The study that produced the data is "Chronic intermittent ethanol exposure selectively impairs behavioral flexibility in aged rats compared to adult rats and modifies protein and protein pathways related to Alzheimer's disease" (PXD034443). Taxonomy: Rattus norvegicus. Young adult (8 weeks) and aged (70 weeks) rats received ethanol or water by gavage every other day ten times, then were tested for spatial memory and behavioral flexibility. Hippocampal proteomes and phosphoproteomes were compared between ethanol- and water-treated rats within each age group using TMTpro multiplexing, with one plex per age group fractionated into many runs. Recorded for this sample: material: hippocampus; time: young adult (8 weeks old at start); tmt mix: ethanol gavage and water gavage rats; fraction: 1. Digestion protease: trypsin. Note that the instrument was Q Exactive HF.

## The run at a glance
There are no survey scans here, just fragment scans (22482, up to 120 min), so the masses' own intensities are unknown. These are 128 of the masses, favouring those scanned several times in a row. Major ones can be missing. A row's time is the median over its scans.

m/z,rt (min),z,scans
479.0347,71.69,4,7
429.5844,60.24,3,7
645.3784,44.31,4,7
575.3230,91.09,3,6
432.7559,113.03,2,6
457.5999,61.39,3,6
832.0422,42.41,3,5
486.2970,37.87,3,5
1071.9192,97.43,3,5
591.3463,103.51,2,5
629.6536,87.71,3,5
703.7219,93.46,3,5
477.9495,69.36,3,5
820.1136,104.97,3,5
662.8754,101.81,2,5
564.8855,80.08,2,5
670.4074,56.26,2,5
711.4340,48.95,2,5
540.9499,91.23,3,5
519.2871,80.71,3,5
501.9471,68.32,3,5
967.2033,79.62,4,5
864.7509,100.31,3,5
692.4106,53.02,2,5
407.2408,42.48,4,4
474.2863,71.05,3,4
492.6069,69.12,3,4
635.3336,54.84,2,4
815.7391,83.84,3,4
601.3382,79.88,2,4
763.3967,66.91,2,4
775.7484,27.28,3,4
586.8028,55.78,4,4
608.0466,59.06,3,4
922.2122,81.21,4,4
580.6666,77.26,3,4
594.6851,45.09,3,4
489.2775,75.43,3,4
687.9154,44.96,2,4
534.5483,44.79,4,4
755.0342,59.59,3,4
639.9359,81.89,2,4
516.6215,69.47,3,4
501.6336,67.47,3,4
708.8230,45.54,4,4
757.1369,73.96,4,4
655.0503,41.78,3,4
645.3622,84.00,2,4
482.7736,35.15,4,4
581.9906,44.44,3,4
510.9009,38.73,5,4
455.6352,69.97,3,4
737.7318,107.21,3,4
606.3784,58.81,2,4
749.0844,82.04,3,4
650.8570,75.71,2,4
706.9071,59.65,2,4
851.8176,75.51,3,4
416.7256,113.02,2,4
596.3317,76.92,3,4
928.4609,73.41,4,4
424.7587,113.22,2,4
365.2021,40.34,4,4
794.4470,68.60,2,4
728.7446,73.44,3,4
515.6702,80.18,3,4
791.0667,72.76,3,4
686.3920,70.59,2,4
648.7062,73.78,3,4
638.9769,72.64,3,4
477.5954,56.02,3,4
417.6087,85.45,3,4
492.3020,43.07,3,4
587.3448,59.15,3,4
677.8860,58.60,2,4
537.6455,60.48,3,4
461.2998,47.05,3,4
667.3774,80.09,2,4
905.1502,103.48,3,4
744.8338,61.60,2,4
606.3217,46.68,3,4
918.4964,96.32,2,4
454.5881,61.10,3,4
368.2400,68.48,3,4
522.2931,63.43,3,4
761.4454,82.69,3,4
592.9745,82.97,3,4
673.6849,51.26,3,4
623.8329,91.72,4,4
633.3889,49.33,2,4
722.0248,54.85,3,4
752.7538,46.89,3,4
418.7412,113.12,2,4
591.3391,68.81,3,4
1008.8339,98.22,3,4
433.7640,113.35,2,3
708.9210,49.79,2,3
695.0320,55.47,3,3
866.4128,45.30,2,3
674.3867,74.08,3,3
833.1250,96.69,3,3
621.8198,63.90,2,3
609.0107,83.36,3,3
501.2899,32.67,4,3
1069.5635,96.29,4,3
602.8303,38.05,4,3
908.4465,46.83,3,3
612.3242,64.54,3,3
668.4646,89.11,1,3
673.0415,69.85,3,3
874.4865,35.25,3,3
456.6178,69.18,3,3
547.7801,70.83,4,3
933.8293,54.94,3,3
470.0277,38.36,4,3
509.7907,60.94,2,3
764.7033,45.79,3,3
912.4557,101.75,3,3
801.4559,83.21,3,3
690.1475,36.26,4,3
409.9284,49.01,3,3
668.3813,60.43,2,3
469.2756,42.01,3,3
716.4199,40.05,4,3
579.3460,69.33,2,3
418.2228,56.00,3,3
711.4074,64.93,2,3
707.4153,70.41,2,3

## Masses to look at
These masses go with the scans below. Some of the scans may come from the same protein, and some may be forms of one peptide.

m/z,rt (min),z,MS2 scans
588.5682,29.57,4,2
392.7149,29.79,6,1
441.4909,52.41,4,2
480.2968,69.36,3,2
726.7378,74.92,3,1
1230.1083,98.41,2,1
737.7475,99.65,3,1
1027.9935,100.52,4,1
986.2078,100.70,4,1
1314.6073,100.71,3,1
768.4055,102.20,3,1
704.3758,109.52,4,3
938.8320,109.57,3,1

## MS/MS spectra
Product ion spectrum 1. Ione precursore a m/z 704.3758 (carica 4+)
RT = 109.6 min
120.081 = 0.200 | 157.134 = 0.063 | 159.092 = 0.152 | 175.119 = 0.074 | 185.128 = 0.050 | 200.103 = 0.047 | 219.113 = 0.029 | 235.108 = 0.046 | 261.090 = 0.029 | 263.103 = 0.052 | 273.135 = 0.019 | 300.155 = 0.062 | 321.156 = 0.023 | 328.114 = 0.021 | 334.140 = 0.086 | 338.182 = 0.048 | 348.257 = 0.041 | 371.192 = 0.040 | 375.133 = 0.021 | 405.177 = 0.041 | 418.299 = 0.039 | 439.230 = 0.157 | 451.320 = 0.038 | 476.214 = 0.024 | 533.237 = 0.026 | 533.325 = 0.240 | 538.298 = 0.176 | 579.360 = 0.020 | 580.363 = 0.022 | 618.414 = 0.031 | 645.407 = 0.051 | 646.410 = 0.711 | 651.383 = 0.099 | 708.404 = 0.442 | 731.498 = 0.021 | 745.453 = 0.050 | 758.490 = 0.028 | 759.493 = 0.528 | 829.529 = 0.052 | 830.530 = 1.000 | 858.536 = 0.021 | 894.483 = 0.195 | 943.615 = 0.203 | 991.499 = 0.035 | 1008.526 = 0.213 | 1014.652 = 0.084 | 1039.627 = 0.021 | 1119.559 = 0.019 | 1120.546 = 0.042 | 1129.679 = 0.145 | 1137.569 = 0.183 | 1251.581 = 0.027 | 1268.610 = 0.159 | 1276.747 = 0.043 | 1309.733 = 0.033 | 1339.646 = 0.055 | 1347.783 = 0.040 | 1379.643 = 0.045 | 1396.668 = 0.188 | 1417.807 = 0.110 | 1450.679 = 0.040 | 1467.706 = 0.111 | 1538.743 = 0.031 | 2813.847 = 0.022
Proposed peptides:
* (tmtpro)-IDLIAIADFAAGAMENWGLVTYR | 0.99
From: Aminopeptidase (Npepps, F1M9V7)
Peaks accounted for: 830.530 (b5+); 646.410 (b3+); 759.493 (b4+); 708.404 (y6+); 533.325 (b2+); 1008.526 (y8+); 943.615 (b6+); 120.081 (Imm-F); 894.483 (y7+); 1396.668 (y12+); 1137.569 (y9+); 538.298 (y4+); 1268.610 (y10+); 439.230 (y3+); 159.092 (Imm-W); 1129.679 (b8+); 1467.706 (y13+); 651.383 (y5+); 334.140 (internal-ADF); 1014.652 (b7+); 175.119 (y1+); 157.134 (internal-IA-CO); 300.155 (internal-IAD); 1339.646 (y11+); 263.103 (internal-DF); 185.128 (internal-IA); 338.182 (y2+); 200.103 (internal-AAG); 235.108 (internal-DF-CO); 1379.643 (y12-NH3+); 1276.747 (b9+); 1120.546 (y9-NH3+); 405.177 (internal-ADFA); 1347.783 (b10+); 371.192 (internal-AIAD); 1450.679 (y13-NH3+); 418.299 (b1+); 991.499 (y8-NH3+); 1538.743 (y14+); 618.414 (a3+); 261.090 (internal-ME); 219.113 (internal-FA); 1251.581 (y10-NH3+); 321.156 (y2-NH3+); 375.133 (internal-MEN); 731.498 (a4+); 1119.559 (y9-H2O+)

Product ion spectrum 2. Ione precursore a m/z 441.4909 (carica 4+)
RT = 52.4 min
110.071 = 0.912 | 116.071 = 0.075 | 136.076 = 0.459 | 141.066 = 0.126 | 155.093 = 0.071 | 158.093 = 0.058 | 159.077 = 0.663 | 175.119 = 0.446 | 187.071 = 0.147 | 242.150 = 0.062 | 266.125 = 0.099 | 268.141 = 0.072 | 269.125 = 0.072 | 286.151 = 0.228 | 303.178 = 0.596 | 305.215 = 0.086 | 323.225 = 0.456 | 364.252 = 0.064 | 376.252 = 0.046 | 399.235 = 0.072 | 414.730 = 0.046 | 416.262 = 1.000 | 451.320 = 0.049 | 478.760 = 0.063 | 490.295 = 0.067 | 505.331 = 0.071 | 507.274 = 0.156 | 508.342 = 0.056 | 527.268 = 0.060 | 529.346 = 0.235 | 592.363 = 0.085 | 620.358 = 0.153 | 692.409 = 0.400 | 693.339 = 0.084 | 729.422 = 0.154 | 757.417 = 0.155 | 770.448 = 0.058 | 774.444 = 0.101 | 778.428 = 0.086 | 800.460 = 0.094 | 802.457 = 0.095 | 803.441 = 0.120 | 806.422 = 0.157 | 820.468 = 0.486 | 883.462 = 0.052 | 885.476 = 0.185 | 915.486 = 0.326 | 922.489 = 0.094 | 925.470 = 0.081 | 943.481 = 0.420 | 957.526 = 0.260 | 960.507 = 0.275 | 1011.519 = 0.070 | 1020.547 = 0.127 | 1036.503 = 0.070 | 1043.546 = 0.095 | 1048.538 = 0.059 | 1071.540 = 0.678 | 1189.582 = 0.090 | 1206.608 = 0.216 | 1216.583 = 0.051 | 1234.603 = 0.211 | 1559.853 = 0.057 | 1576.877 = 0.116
Proposed peptides:
* (tmtpro)-DADSIHQYLLQR | 0.98
From: Aminopeptidase (Npepps, F1M9V7)
Peaks accounted for: 416.262 (y3+); 110.071 (Imm-H); 1071.540 (b7+); 159.077 (internal-AD-CO); 303.178 (y2+); 820.468 (y6+); 136.076 (Imm-Y); 175.119 (y1+); 943.481 (b6+); 692.409 (y5+); 915.486 (a6+); 957.526 (y7+); 529.346 (y4+); 286.151 (y2-NH3+); 1206.608 (a8+); 1234.603 (b8+); 806.422 (b5+); 187.071 (internal-AD); 803.441 (y6-NH3+); 266.125 (internal-HQ); 1043.546 (a7+); 778.428 (a5+); 305.215 (tag ion); 693.339 (b4+); 925.470 (b6-H2O+); 399.235 (y3-NH3+); 242.150 (internal-LQ); 527.268 (b7-H2O++); 158.093 (y1-NH3+); 1216.583 (b8-H2O+)

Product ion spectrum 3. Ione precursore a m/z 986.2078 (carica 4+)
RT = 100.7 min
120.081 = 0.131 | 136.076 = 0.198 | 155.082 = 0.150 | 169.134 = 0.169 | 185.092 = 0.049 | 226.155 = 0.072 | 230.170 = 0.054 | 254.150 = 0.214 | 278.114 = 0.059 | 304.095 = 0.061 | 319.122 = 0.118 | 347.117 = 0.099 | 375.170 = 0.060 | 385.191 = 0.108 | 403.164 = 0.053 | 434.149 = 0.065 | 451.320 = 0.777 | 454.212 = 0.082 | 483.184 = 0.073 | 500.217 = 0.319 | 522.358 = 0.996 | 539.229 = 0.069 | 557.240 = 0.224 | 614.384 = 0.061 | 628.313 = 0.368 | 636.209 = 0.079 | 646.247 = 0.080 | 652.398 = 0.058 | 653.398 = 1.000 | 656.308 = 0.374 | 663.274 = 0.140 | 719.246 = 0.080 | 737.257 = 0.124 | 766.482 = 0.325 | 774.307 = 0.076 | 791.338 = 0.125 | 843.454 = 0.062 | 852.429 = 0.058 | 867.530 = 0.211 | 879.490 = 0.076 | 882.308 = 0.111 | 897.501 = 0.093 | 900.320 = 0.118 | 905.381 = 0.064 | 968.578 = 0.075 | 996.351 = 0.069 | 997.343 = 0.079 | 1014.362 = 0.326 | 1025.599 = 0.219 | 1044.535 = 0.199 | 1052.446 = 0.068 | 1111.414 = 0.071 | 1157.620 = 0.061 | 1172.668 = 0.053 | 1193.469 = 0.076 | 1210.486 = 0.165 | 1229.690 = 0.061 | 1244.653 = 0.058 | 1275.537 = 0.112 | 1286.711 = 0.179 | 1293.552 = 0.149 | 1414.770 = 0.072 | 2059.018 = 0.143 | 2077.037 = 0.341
Proposed peptides:
* C(cam)WSSDTYNPVPGVMDGVPSSNNYQGGFGTTLMAK(tmtpro) | 0.99
From: 3-hydroxyisobutyrate dehydrogenase, mitochondrial (Hibadh, P29266)
Peaks accounted for: 653.398 (y3+); 522.358 (y2+); 451.320 (y1+); 2077.037 (y17+); 1014.362 (b8+); 766.482 (y4+); 500.217 (internal-PGVMD); 557.240 (internal-PGVMDG); 1025.599 (y7+); 254.150 (internal-VPG); 867.530 (y5+); 136.076 (Imm-Y); 1286.711 (y10+); 1210.486 (b10+); 155.082 (internal-PG); 2059.018 (y17-H2O+); 663.274 (internal-PSSNNY); 120.081 (Imm-F); 737.257 (b6+); 319.122 (a2+); 900.320 (b7+); 882.308 (b7-H2O+); 385.191 (internal-PGVM); 347.117 (b2+); 719.246 (b6-H2O+); 636.209 (b5+); 997.343 (b8-NH3+); 1193.469 (b10-NH3+); 968.578 (y6+); 1414.770 (y11+); 1111.414 (b9+); 996.351 (b8-H2O+); 434.149 (b3+); 304.095 (internal-MDG); 1229.690 (y9+); 375.170 (internal-YNP); 278.114 (internal-YN); 1172.668 (y8+); 403.164 (internal-GVMD); 185.092 (internal-PS)

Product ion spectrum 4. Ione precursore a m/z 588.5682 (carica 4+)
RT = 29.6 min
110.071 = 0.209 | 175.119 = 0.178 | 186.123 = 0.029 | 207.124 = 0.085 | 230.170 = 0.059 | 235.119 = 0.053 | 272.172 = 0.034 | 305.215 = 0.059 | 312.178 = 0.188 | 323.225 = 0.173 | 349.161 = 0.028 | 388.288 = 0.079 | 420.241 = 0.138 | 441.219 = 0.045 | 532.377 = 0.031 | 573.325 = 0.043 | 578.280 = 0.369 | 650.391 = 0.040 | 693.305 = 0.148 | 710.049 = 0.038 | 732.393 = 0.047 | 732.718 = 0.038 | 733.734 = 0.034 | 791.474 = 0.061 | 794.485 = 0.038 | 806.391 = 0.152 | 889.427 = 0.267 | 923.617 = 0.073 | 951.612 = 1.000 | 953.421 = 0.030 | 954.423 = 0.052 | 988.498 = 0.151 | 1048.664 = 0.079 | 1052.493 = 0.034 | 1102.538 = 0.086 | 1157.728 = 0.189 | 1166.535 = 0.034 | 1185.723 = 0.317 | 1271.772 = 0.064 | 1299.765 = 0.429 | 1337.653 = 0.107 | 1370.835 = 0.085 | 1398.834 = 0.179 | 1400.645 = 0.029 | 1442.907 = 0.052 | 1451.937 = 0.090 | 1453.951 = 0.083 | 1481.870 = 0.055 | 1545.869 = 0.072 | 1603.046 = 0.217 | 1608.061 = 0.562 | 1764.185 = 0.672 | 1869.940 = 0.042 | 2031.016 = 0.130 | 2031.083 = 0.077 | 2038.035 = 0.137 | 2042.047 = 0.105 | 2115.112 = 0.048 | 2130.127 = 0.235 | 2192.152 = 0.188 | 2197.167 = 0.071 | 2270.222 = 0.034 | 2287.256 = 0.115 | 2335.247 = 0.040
Proposed peptides:
* (tmtpro)-DVK(tmtpro)PHNVM(ox)IDHEHR | 0.99
From: Casein kinase II subunit alpha (Csnk2a1, P19139)
Peaks accounted for: 951.612 (b3+); 1299.765 (b6+); 578.280 (y4+); 1185.723 (b5+); 889.427 (y7-CH4SO+); 110.071 (Imm-H); 1157.728 (a5+); 312.178 (y2+); 1398.834 (b7+); 175.119 (y1+); 806.391 (y6+); 988.498 (y8-CH4SO+); 693.305 (y5+); 420.241 (b1+); 1102.538 (y9-CH4SO+); 207.124 (internal-PH-CO); 1370.835 (a7+); 1048.664 (b4+); 923.617 (a3+); 1545.869 (b8+); 1271.772 (a6+); 305.215 (tag ion); 1481.870 (b8-CH4SO+); 235.119 (internal-PH); 441.219 (y3+); 650.391 (b6++); 1166.535 (y9+); 1052.493 (y8+); 532.377 (internal-VK(tmtpro)); 953.421 (y7+); 1400.645 (y11+); 349.161 (internal-PHN)

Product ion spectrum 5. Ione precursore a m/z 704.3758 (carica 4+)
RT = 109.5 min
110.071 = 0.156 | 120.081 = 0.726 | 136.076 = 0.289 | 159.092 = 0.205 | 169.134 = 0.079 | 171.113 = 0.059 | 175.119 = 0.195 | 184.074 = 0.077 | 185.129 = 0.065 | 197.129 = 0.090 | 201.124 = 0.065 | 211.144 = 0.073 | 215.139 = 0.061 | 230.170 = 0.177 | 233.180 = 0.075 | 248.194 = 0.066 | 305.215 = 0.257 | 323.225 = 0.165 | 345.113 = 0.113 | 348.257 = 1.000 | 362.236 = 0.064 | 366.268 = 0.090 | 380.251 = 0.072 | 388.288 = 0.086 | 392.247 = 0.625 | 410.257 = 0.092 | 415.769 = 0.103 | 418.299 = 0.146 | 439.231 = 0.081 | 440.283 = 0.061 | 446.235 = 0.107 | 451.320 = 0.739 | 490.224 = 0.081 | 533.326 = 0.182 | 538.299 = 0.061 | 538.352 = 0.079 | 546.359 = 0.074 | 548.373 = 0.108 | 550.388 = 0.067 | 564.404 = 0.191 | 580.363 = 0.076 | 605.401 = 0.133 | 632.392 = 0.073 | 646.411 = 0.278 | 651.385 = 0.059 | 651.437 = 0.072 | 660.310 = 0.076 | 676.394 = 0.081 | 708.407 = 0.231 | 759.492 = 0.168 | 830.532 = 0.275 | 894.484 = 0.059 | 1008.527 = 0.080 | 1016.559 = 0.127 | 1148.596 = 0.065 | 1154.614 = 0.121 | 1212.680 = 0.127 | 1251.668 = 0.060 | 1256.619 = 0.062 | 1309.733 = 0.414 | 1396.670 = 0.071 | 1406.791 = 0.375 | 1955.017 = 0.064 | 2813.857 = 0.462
The same precursor as scan 1 and at about the same time. Recurring here: that scan's y1+, y3+, y4+, y5+, y6+, y7+, y8+ and y12+.
Proposed peptides:
* (tmtpro)-IDLIAIADFAAGAMENWGLVTYR | 0.99
From: Aminopeptidase (Npepps, F1M9V7)
Peaks accounted for: 120.081 (Imm-F); 136.076 (Imm-Y); 646.411 (b3+); 830.532 (b5+); 305.215 (tag ion); 708.407 (y6+); 159.092 (Imm-W); 175.119 (y1+); 533.326 (b2+); 759.492 (b4+); 418.299 (b1+); 439.231 (y3+); 1008.527 (y8+); 1396.670 (y12+); 538.299 (y4+); 894.484 (y7+); 651.385 (y5+)

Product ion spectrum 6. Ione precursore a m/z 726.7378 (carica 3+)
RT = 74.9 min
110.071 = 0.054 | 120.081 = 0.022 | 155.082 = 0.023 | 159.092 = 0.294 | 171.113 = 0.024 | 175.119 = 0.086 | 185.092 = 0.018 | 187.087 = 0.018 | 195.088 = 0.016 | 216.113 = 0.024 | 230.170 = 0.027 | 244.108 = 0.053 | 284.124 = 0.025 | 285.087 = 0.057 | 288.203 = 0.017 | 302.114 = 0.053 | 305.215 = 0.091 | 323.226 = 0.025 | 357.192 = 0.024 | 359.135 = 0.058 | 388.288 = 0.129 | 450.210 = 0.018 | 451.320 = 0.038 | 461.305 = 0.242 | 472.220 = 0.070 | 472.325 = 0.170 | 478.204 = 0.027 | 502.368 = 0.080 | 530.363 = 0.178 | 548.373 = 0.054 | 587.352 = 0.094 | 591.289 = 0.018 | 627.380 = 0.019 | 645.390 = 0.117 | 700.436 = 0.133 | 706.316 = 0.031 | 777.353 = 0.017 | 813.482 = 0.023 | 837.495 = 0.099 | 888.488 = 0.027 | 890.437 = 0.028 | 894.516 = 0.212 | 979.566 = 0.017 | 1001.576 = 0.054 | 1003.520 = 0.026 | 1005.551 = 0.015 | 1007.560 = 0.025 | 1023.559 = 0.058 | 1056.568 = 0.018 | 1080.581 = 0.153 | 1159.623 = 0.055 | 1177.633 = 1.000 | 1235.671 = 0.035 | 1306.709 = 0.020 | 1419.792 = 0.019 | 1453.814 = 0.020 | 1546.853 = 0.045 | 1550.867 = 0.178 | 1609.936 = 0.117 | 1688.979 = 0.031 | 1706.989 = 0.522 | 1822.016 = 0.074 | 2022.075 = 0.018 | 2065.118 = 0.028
Proposed peptides:
* LGWDPK(tmtpro)PGEGHLDALLR | 0.99
From: Aminopeptidase (Npepps, F1M9V7)
Peaks accounted for: 1177.633 (y11+); 1706.989 (y13+); 159.092 (Imm-W); 894.516 (y8+); 530.363 (internal-PK(tmtpro)); 472.325 (y4+); 1080.581 (y10+); 700.436 (y6+); 1609.936 (y12+); 645.390 (internal-DPK(tmtpro)); 837.495 (y7+); 587.352 (y5+); 305.215 (tag ion); 175.119 (y1+); 502.368 (internal-PK(tmtpro)-CO); 1822.016 (y14+); 472.220 (b4+); 1023.559 (y9+); 359.135 (internal-GWD); 1159.623 (y11-H2O+); 1001.576 (b6+); 110.071 (Imm-H); 244.108 (internal-GW); 302.114 (internal-WD); 1688.979 (y13-H2O+); 2065.118 (y16+); 478.204 (internal-PGEGH); 284.124 (internal-PGE); 216.113 (internal-GW-CO); 171.113 (b2+); 357.192 (b3+); 155.082 (internal-PG); 813.482 (internal-PK(tmtpro)PGE); 591.289 (internal-PGEGHL); 288.203 (y2+); 195.088 (internal-GH); 1005.551 (y9-H2O+)

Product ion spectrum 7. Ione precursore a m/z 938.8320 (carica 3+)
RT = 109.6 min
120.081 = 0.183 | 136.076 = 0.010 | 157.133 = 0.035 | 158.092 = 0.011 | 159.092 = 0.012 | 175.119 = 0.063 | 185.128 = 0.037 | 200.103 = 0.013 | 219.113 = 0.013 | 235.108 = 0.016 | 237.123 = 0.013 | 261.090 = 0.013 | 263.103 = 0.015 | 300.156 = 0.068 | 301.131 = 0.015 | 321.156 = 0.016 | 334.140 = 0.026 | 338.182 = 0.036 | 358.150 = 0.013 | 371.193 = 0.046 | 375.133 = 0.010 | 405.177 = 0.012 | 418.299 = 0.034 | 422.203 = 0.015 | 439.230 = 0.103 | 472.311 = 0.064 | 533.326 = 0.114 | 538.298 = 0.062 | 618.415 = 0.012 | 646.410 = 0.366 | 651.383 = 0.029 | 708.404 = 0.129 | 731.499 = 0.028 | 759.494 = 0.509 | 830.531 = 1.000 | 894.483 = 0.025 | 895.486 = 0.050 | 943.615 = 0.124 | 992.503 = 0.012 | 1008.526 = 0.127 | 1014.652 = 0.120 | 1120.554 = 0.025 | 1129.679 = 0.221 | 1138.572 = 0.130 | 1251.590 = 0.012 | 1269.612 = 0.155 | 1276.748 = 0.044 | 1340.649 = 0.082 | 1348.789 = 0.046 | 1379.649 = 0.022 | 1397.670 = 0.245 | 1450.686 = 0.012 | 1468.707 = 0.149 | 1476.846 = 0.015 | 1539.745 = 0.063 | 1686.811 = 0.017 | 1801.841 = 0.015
Same neutral mass as scan 1, in a different charge state and at about the same time. Recurring here: scan 1's y1+, y2+, y3+, y4+, y5+, y6+, y7+ and y8+.
Proposed peptides:
* (tmtpro)-IDLIAIADFAAGAMENWGLVTYR | 0.99
From: Aminopeptidase (Npepps, F1M9V7)
Peaks accounted for: 830.531 (b5+); 759.494 (b4+); 646.410 (b3+); 1129.679 (b8+); 120.081 (Imm-F); 708.404 (y6+); 1008.526 (y8+); 943.615 (b6+); 1014.652 (b7+); 533.326 (b2+); 439.230 (y3+); 300.156 (internal-IAD); 175.119 (y1+); 538.298 (y4+); 371.193 (internal-AIAD); 1276.748 (b9+); 185.128 (internal-IA); 338.182 (y2+); 157.133 (internal-IA-CO); 418.299 (b1+); 651.383 (y5+); 731.499 (a4+); 334.140 (internal-ADF); 894.483 (y7+); 1379.649 (y12-NH3+); 235.108 (internal-DF-CO); 321.156 (y2-NH3+); 301.131 (internal-NW); 263.103 (internal-DF); 422.203 (y3-NH3+); 200.103 (internal-AAG); 358.150 (internal-NWG); 261.090 (internal-ME); 219.113 (internal-FA); 618.415 (a3+); 1251.590 (y10-NH3+); 159.092 (Imm-W); 1450.686 (y13-NH3+); 405.177 (internal-ADFA); 158.092 (y1-NH3+); 375.133 (internal-MEN); 136.076 (Imm-Y)

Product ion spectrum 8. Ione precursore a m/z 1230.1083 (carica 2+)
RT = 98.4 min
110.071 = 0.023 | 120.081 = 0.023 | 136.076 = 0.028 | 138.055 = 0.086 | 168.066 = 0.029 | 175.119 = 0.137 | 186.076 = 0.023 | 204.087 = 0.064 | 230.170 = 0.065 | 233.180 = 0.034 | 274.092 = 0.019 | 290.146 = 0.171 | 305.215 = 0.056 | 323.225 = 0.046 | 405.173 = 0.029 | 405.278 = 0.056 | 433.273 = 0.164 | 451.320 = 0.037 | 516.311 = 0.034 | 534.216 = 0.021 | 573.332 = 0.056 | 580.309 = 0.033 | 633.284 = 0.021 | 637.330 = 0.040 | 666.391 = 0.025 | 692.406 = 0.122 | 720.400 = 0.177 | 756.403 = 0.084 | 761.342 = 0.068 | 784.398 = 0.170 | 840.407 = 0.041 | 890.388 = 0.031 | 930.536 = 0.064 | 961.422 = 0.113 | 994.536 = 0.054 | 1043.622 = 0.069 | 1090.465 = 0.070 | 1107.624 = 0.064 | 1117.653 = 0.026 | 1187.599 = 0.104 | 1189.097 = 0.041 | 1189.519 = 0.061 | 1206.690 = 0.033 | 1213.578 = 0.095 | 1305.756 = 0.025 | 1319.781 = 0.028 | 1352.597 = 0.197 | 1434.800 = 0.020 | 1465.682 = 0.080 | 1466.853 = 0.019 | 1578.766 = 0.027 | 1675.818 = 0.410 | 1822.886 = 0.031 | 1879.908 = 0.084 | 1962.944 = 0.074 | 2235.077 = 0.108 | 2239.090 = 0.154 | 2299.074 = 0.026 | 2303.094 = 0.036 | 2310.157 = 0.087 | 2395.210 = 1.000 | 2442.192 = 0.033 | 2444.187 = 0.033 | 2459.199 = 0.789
Proposed peptides:
* (tmtpro)-QM(ox)GFPLIYVEAEQVEDDR | 0.99
From: Aminopeptidase (Npepps, F1M9V7)
Peaks accounted for: 2459.199 (p+); 1675.818 (y14+); 1352.597 (y11+); 720.400 (b4-CH4SO+); 290.146 (y2+); 784.398 (b4+); 433.273 (b1+); 175.119 (y1+); 961.422 (y8+); 756.403 (a4+); 1879.908 (y16+); 1465.682 (y12+); 1962.944 (y17-CH4SO+); 1090.465 (y9+); 1043.622 (b7-CH4SO+); 761.342 (y6+); 930.536 (b6-CH4SO+); 1107.624 (b7+); 405.278 (a1+); 305.215 (tag ion); 573.332 (b3-CH4SO+); 994.536 (b6+); 637.330 (b3+); 516.311 (b2-CH4SO+); 580.309 (b2+); 1206.690 (b8-CH4SO+); 1822.886 (y15+); 890.388 (y7+); 405.173 (y3+); 136.076 (Imm-Y); 1578.766 (y13+); 1305.756 (b9-CH4SO+); 120.081 (Imm-F); 534.216 (y4+); 633.284 (y5+); 1434.800 (b10-CH4SO+)

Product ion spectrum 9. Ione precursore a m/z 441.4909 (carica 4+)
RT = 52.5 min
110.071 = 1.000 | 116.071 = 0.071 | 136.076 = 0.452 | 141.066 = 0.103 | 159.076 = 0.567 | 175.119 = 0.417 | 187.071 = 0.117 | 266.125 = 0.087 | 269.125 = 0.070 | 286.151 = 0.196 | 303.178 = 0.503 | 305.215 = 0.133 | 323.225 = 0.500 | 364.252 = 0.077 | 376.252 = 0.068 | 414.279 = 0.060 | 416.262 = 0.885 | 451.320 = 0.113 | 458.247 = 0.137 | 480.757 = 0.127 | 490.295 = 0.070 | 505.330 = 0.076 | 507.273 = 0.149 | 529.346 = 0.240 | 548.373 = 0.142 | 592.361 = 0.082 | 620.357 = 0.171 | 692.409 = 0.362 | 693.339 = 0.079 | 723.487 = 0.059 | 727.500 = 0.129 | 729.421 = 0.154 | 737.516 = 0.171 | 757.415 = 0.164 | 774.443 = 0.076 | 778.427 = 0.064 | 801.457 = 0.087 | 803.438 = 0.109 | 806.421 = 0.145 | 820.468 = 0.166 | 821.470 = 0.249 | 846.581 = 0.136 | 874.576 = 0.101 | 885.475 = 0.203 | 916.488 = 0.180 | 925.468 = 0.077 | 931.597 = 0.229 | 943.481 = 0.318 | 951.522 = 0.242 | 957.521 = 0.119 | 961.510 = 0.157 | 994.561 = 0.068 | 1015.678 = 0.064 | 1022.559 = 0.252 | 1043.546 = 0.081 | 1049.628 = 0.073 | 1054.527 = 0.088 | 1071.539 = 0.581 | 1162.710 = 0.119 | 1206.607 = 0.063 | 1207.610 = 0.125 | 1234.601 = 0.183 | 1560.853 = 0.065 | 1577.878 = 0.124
Same precursor as scan 2 and at about the same time. Shared peaks include scan 2's b8+, y1+, y2+, y3+, y4+, y5+, y6+ and y7+.
Proposed peptides:
* (tmtpro)-DADSIHQYLLQR | 0.98
From: Aminopeptidase (Npepps, F1M9V7)
Peaks accounted for: 110.071 (Imm-H); 416.262 (y3+); 1071.539 (b7+); 159.076 (internal-AD-CO); 303.178 (y2+); 136.076 (Imm-Y); 175.119 (y1+); 692.409 (y5+); 943.481 (b6+); 529.346 (y4+); 286.151 (y2-NH3+); 1234.601 (b8+); 820.468 (y6+); 806.421 (b5+); 305.215 (tag ion); 957.521 (y7+); 187.071 (internal-AD); 803.438 (y6-NH3+); 266.125 (internal-HQ); 1043.546 (a7+); 693.339 (b4+); 925.468 (b6-H2O+); 778.427 (a5+); 1206.607 (a8+)

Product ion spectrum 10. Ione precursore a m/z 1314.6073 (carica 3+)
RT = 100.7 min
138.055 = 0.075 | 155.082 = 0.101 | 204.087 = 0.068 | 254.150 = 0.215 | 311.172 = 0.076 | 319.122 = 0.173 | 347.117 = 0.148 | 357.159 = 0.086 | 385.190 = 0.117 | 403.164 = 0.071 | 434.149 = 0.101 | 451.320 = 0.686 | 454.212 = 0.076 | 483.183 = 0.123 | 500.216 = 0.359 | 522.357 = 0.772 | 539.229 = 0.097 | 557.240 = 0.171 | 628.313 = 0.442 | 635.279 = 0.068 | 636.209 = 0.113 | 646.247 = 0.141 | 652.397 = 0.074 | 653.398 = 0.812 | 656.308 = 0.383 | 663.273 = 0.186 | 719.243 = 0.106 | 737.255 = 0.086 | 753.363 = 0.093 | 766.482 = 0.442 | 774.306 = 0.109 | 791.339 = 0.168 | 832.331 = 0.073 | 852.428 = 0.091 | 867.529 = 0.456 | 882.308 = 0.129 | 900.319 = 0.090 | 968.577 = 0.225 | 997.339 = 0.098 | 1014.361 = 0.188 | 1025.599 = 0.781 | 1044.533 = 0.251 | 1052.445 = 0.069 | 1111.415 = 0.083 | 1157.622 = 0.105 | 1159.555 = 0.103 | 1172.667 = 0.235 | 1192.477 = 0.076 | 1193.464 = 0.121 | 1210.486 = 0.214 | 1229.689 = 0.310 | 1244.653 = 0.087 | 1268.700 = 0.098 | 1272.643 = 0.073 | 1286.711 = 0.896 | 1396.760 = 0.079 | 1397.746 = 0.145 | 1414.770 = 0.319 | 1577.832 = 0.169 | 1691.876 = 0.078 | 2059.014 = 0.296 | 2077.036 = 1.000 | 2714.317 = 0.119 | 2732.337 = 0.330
Same neutral mass as scan 3, in a different charge state and at about the same time. Shared peaks include scan 3's y5+, y6+, y7+, y8+, y9+, y10+, y11+ and y17+.
Proposed peptides:
* C(cam)WSSDTYNPVPGVMDGVPSSNNYQGGFGTTLMAK(tmtpro) | 0.99
From: 3-hydroxyisobutyrate dehydrogenase, mitochondrial (Hibadh, P29266)
Peaks accounted for: 2077.036 (y17+); 1286.711 (y10+); 653.398 (y3+); 1025.599 (y7+); 522.357 (y2+); 451.320 (y1+); 867.529 (y5+); 766.482 (y4+); 500.216 (internal-PGVMD); 2732.337 (y24+); 1414.770 (y11+); 1229.689 (y9+); 2059.014 (y17-H2O+); 1172.667 (y8+); 968.577 (y6+); 254.150 (internal-VPG); 1210.486 (b10+); 1014.361 (b8+); 663.273 (internal-PSSNNY); 319.122 (a2+); 557.240 (internal-PGVMDG); 1577.832 (y12+); 347.117 (b2+); 1397.746 (y11-NH3+); 882.308 (b7-H2O+); 1193.464 (b10-NH3+); 2714.317 (y24-H2O+); 385.190 (internal-PGVM); 636.209 (b5+); 719.243 (b6-H2O+); 434.149 (b3+); 155.082 (internal-PG); 997.339 (b8-NH3+); 1268.700 (y10-H2O+); 900.319 (b7+); 737.255 (b6+); 1111.415 (b9+); 1396.760 (y11-H2O+); 1691.876 (y13+); 1192.477 (b10-H2O+); 311.172 (internal-NPV); 403.164 (internal-GVMD)

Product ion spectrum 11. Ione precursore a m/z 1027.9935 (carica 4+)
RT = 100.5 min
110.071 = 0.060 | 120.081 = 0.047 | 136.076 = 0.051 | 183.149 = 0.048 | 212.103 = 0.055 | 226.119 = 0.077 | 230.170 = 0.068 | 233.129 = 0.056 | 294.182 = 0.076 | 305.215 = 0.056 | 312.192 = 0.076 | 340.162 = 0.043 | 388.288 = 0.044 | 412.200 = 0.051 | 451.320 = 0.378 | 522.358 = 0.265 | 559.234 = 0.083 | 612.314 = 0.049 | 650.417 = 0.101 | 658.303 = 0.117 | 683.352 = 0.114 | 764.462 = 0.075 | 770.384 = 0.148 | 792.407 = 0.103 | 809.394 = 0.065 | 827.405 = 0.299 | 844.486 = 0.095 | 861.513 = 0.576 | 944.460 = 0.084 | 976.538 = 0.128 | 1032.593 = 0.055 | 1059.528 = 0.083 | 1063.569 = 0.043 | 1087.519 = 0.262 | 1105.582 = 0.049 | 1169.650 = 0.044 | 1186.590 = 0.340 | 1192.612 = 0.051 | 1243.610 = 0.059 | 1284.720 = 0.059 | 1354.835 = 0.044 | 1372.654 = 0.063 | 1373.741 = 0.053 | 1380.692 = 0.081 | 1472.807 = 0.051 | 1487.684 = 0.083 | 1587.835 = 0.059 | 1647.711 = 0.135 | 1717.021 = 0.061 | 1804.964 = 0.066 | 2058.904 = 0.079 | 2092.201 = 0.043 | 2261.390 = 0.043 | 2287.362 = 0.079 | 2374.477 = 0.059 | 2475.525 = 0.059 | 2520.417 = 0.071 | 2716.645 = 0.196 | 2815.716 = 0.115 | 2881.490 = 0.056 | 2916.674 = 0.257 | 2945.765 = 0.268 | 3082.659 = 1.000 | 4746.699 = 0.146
Proposed peptides:
* (tmtpro)-FC(cam)ASGPYVGEDC(cam)PQWM(ox)VPITISTSEDPNQAK(tmtpro) | 0.99
From: Aminopeptidase (Npepps, F1M9V7)
Peaks accounted for: 861.513 (y5+); 451.320 (y1+); 1186.590 (b8+); 827.405 (b5+); 522.358 (y2+); 1087.519 (b7+); 770.384 (b4+); 1647.711 (b12+); 976.538 (y6+); 658.303 (internal-PQWM(ox)V); 683.352 (b3+); 650.417 (y3+); 844.486 (y5-NH3+); 559.234 (internal-PQWM(ox)); 1059.528 (a7+); 1487.684 (b11+); 1380.692 (y10+); 2058.904 (b15+); 226.119 (internal-PQ); 294.182 (internal-PIT-H2O); 312.192 (internal-PIT); 764.462 (y4+); 1804.964 (y14+); 809.394 (b5-H2O+); 1372.654 (b10+); 1243.610 (b9+); 305.215 (tag ion); 212.103 (internal-PN); 136.076 (Imm-Y); 412.200 (internal-PQW); 1192.612 (y8+); 1105.582 (y7+); 612.314 (b2+); 120.081 (Imm-F); 340.162 (internal-PNQ)

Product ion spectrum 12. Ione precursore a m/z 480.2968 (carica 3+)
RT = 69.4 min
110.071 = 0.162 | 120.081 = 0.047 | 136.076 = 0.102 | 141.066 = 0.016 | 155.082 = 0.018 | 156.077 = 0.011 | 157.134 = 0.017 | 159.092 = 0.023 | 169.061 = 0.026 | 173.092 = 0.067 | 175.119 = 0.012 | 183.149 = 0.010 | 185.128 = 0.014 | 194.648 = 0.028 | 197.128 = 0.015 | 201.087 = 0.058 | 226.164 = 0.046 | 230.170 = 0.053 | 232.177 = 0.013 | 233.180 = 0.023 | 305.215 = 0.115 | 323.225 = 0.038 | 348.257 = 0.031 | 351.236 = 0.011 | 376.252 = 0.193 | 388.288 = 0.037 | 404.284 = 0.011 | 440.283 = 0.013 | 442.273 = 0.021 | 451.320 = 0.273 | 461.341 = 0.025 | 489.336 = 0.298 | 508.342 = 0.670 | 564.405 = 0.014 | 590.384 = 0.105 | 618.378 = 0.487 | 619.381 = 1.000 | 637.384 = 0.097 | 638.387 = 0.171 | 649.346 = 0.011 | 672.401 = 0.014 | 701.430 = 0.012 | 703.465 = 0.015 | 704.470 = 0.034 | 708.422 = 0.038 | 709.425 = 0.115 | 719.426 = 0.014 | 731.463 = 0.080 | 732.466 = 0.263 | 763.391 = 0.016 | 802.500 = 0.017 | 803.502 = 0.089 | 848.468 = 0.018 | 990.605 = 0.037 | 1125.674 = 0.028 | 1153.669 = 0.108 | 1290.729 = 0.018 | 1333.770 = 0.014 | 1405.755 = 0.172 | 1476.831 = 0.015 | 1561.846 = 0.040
Proposed peptides:
* (tmtpro)-ALEIAEGK(tmtpro) | 0.99
From: Glycogen debranching enzyme (Agl, A6HVA9)
Peaks accounted for: 508.342 (y2+); 618.378 (b3+); 489.336 (b2+); 451.320 (y1+); 376.252 (b1+); 305.215 (tag ion); 590.384 (a3+); 637.384 (y3+); 803.502 (y5-H2O+); 731.463 (b4+); 173.092 (internal-AE-CO); 201.087 (internal-AE); 226.164 (y1++); 708.422 (y4+); 348.257 (a1+); 461.341 (a2+); 802.500 (b5+); 157.134 (internal-IA-CO); 703.465 (a4+); 185.128 (internal-IA)

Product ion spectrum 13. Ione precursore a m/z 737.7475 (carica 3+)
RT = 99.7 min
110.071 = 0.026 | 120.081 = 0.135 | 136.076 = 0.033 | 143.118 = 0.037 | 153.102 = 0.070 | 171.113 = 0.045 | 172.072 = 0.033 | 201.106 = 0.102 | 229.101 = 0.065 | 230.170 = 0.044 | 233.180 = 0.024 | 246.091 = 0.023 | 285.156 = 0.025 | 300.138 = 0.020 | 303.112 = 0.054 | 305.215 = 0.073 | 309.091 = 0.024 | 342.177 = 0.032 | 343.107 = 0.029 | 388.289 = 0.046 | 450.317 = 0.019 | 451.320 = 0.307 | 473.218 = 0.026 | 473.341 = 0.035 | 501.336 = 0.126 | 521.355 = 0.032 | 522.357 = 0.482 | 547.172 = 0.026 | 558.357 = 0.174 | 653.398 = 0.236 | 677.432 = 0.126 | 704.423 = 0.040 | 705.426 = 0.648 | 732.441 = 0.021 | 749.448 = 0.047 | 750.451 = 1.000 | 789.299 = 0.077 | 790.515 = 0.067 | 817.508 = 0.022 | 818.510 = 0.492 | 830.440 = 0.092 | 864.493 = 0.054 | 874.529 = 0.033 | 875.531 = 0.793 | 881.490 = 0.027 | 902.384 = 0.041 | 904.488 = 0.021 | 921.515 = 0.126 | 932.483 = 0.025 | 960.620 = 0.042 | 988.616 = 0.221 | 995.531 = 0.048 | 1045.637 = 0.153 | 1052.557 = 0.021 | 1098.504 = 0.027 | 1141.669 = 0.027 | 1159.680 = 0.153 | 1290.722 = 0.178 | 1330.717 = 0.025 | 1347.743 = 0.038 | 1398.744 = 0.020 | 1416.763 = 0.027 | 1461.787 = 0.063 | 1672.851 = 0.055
Proposed peptides:
* (tmtpro)-PVGFIGLGNMGNPMAK(tmtpro) | 0.99
From: 3-hydroxyisobutyrate dehydrogenase, mitochondrial (Hibadh, P29266)
Peaks accounted for: 750.451 (y4+); 875.531 (b6+); 705.426 (b4+); 818.510 (b5+); 522.357 (y2+); 451.320 (y1+); 653.398 (y3+); 988.616 (b7+); 1290.722 (b10+); 558.357 (b3+); 1045.637 (b8+); 1159.680 (b9+); 120.081 (Imm-F); 501.336 (b2+); 921.515 (y6+); 677.432 (a4+); 201.106 (internal-PM-CO); 305.215 (tag ion); 790.515 (a5+); 229.101 (internal-PM); 1461.787 (b12+); 1672.851 (b14-NH3+); 864.493 (y5+); 303.112 (internal-GNM); 171.113 (internal-IG); 960.620 (a7+); 1347.743 (b11+); 143.118 (internal-IG-CO); 473.341 (a2+); 172.072 (internal-GN); 342.177 (internal-GLGN); 1141.669 (b9-H2O+); 1330.717 (b11-NH3+); 285.156 (internal-LGN); 246.091 (internal-NM); 1052.557 (y7+); 732.441 (y4-H2O+); 904.488 (y6-NH3+); 300.138 (internal-PMA)

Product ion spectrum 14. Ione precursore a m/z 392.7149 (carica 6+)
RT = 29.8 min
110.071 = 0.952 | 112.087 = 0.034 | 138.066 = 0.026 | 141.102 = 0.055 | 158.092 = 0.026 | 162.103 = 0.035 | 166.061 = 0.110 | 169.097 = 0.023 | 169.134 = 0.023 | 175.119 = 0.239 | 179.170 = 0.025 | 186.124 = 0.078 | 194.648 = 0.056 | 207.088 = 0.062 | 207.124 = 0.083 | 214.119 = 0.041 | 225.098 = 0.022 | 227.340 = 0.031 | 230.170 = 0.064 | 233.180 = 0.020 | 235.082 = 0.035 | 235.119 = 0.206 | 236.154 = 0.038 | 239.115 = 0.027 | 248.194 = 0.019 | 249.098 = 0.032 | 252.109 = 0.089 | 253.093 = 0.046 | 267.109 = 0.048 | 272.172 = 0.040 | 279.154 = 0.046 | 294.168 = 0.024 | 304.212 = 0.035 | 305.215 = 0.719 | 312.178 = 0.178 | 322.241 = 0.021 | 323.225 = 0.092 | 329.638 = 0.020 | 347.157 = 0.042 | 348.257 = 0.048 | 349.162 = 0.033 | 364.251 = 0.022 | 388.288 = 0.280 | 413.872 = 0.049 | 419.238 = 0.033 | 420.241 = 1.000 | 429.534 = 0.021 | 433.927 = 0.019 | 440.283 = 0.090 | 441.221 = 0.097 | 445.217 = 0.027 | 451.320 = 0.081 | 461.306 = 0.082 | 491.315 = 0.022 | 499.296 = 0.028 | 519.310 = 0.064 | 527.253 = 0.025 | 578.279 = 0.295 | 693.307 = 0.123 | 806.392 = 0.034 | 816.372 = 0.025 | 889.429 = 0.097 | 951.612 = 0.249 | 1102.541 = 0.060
The same neutral mass as scan 4, at another charge and at about the same time. Recurring here: scan 4's b1+, b3+, y1+, y2+, y3+, y4+, y5+ and y6+.
Proposed peptides:
* (tmtpro)-DVK(tmtpro)PHNVM(ox)IDHEHR | 0.99
From: Casein kinase II subunit alpha (Csnk2a1, P19139)
Peaks accounted for: 420.241 (b1+); 110.071 (Imm-H); 305.215 (tag ion); 578.279 (y4+); 951.612 (b3+); 175.119 (y1+); 235.119 (internal-PH); 312.178 (y2+); 693.307 (y5+); 889.429 (y7-CH4SO+); 441.221 (y3+); 252.109 (internal-HN); 207.124 (internal-PH-CO); 186.124 (internal-NV-CO); 519.310 (b2+); 1102.541 (y9-CH4SO+); 267.109 (internal-HE); 253.093 (internal-DH); 347.157 (y5++); 214.119 (internal-NV); 806.392 (y6+); 112.087 (Imm-R-NH3); 349.162 (internal-PHN); 249.098 (internal-HE-H2O); 239.115 (internal-HE-CO); 158.092 (y1-NH3+); 294.168 (y2-H2O+); 491.315 (a2+); 225.098 (internal-DH-CO); 433.927 (b6+++)

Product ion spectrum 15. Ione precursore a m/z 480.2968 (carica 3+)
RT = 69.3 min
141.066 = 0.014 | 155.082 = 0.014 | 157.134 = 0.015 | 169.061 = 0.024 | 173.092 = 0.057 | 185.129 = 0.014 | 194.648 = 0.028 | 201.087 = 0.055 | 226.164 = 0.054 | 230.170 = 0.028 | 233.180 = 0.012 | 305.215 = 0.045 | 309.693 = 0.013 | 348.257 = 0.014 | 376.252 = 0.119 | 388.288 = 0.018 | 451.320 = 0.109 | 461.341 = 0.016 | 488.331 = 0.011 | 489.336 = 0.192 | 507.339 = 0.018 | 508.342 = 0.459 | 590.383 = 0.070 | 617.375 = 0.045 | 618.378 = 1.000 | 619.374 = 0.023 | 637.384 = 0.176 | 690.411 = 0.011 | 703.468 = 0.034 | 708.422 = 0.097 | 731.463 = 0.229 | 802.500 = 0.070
The same precursor as scan 12 and at about the same time. The peaks in common include that scan's b3+, b4+, b5+, y1+, y1++, y2+, y3+ and y4+.
Proposed peptides:
* (tmtpro)-ALEIAEGK(tmtpro) | 0.99
From: Glycogen debranching enzyme (Agl, A6HVA9)
Peaks accounted for: 618.378 (b3+); 508.342 (y2+); 731.463 (b4+); 489.336 (b2+); 637.384 (y3+); 376.252 (b1+); 451.320 (y1+); 708.422 (y4+); 802.500 (b5+); 590.383 (a3+); 173.092 (internal-AE-CO); 201.087 (internal-AE); 226.164 (y1++); 305.215 (tag ion); 703.468 (a4+); 619.374 (y3-H2O+); 461.341 (a2+); 157.134 (internal-IA-CO); 348.257 (a1+); 185.129 (internal-IA); 690.411 (y4-H2O+)

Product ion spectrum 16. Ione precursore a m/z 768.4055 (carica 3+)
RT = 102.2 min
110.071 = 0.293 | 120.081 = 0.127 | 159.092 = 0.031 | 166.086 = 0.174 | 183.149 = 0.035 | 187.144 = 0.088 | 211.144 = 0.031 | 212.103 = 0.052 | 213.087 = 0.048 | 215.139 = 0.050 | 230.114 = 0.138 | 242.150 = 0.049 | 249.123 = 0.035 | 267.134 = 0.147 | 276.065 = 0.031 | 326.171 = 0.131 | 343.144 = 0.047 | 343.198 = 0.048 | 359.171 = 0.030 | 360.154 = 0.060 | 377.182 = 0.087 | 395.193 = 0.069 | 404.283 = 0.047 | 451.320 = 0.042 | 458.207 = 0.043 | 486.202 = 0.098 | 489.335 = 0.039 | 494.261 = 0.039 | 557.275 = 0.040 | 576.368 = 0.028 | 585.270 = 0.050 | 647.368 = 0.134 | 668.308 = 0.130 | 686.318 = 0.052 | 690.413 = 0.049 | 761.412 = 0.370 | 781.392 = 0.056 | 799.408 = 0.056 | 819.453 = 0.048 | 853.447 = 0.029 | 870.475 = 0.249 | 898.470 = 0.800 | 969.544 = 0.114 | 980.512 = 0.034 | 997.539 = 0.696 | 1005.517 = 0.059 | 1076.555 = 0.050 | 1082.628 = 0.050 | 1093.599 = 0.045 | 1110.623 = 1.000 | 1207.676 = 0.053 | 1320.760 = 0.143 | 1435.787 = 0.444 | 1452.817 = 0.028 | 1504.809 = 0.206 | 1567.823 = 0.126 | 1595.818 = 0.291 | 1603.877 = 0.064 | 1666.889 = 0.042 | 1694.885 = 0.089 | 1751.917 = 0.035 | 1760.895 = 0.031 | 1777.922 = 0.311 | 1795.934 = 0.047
Proposed peptides:
* (tmtpro)-VGADNHVLPLDC(cam)VTLQTF | 0.99
From: Glycogen debranching enzyme (Agl, A6HVA9)
Peaks accounted for: 1110.623 (b8+); 898.470 (b6+); 997.539 (b7+); 1435.787 (b11+); 761.412 (b5+); 1777.922 (b14-H2O+); 110.071 (Imm-H); 1595.818 (b12+); 870.475 (a6+); 166.086 (y1+); 267.134 (y2+); 1320.760 (b10+); 230.114 (internal-QT); 647.368 (b4+); 326.171 (internal-PLD); 120.081 (Imm-F); 1567.823 (a12+); 969.544 (a7+); 486.202 (internal-PLDC(cam)); 1694.885 (b13+); 187.144 (internal-TL-CO); 377.182 (y3-H2O+); 395.193 (y3+); 1207.676 (b9+); 686.318 (internal-PLDC(cam)VT); 212.103 (internal-QT-H2O); 215.139 (internal-TL); 1082.628 (a8+); 585.270 (internal-PLDC(cam)V); 242.150 (internal-LQ); 343.198 (internal-TLQ); 404.283 (b1+); 1795.934 (b14+); 1093.599 (b8-NH3+); 1666.889 (a13+); 249.123 (y2-H2O+); 183.149 (internal-LP-CO); 980.512 (b7-NH3+); 211.144 (internal-LP); 276.065 (internal-DC(cam))

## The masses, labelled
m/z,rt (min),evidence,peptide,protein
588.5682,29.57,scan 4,(tmtpro)-DVK(tmtpro)PHNVM(ox)IDHEHR,Csnk2a1
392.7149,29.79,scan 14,(tmtpro)-DVK(tmtpro)PHNVM(ox)IDHEHR,Csnk2a1
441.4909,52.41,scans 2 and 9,(tmtpro)-DADSIHQYLLQR,Npepps
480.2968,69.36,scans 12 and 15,(tmtpro)-ALEIAEGK(tmtpro),Agl
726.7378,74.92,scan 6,LGWDPK(tmtpro)PGEGHLDALLR,Npepps
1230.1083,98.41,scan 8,(tmtpro)-QM(ox)GFPLIYVEAEQVEDDR,Npepps
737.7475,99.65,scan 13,(tmtpro)-PVGFIGLGNMGNPMAK(tmtpro),Hibadh
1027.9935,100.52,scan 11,(tmtpro)-FC(cam)ASGPYVGEDC(cam)PQWM(ox)VPITISTSEDPNQAK(tmtpro),Npepps
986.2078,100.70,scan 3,C(cam)WSSDTYNPVPGVMDGVPSSNNYQGGFGTTLMAK(tmtpro),Hibadh
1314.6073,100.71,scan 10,C(cam)WSSDTYNPVPGVMDGVPSSNNYQGGFGTTLMAK(tmtpro),Hibadh
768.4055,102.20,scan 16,(tmtpro)-VGADNHVLPLDC(cam)VTLQTF,Agl
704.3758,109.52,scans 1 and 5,(tmtpro)-IDLIAIADFAAGAMENWGLVTYR,Npepps
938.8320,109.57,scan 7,(tmtpro)-IDLIAIADFAAGAMENWGLVTYR,Npepps

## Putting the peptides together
- Scans 1, 2, 5, 6, 7, 8, 9 and 11: 5 peptides of Aminopeptidase (Npepps, F1M9V7). These scans cover residues 306-328, 501-518, 527-557, 691-707 and 902-913 of its 920 residues.
- Scans 3, 10 and 13: 2 peptides of 3-hydroxyisobutyrate dehydrogenase, mitochondrial (Hibadh, P29266). These scans cover residues 40-55 and 250-283 of its 335 residues.
- Scans 12, 15 and 16: 2 peptides of Glycogen debranching enzyme (Agl, A6HVA9). These scans cover residues 115-132 and 1400-1407 of its 1532 residues.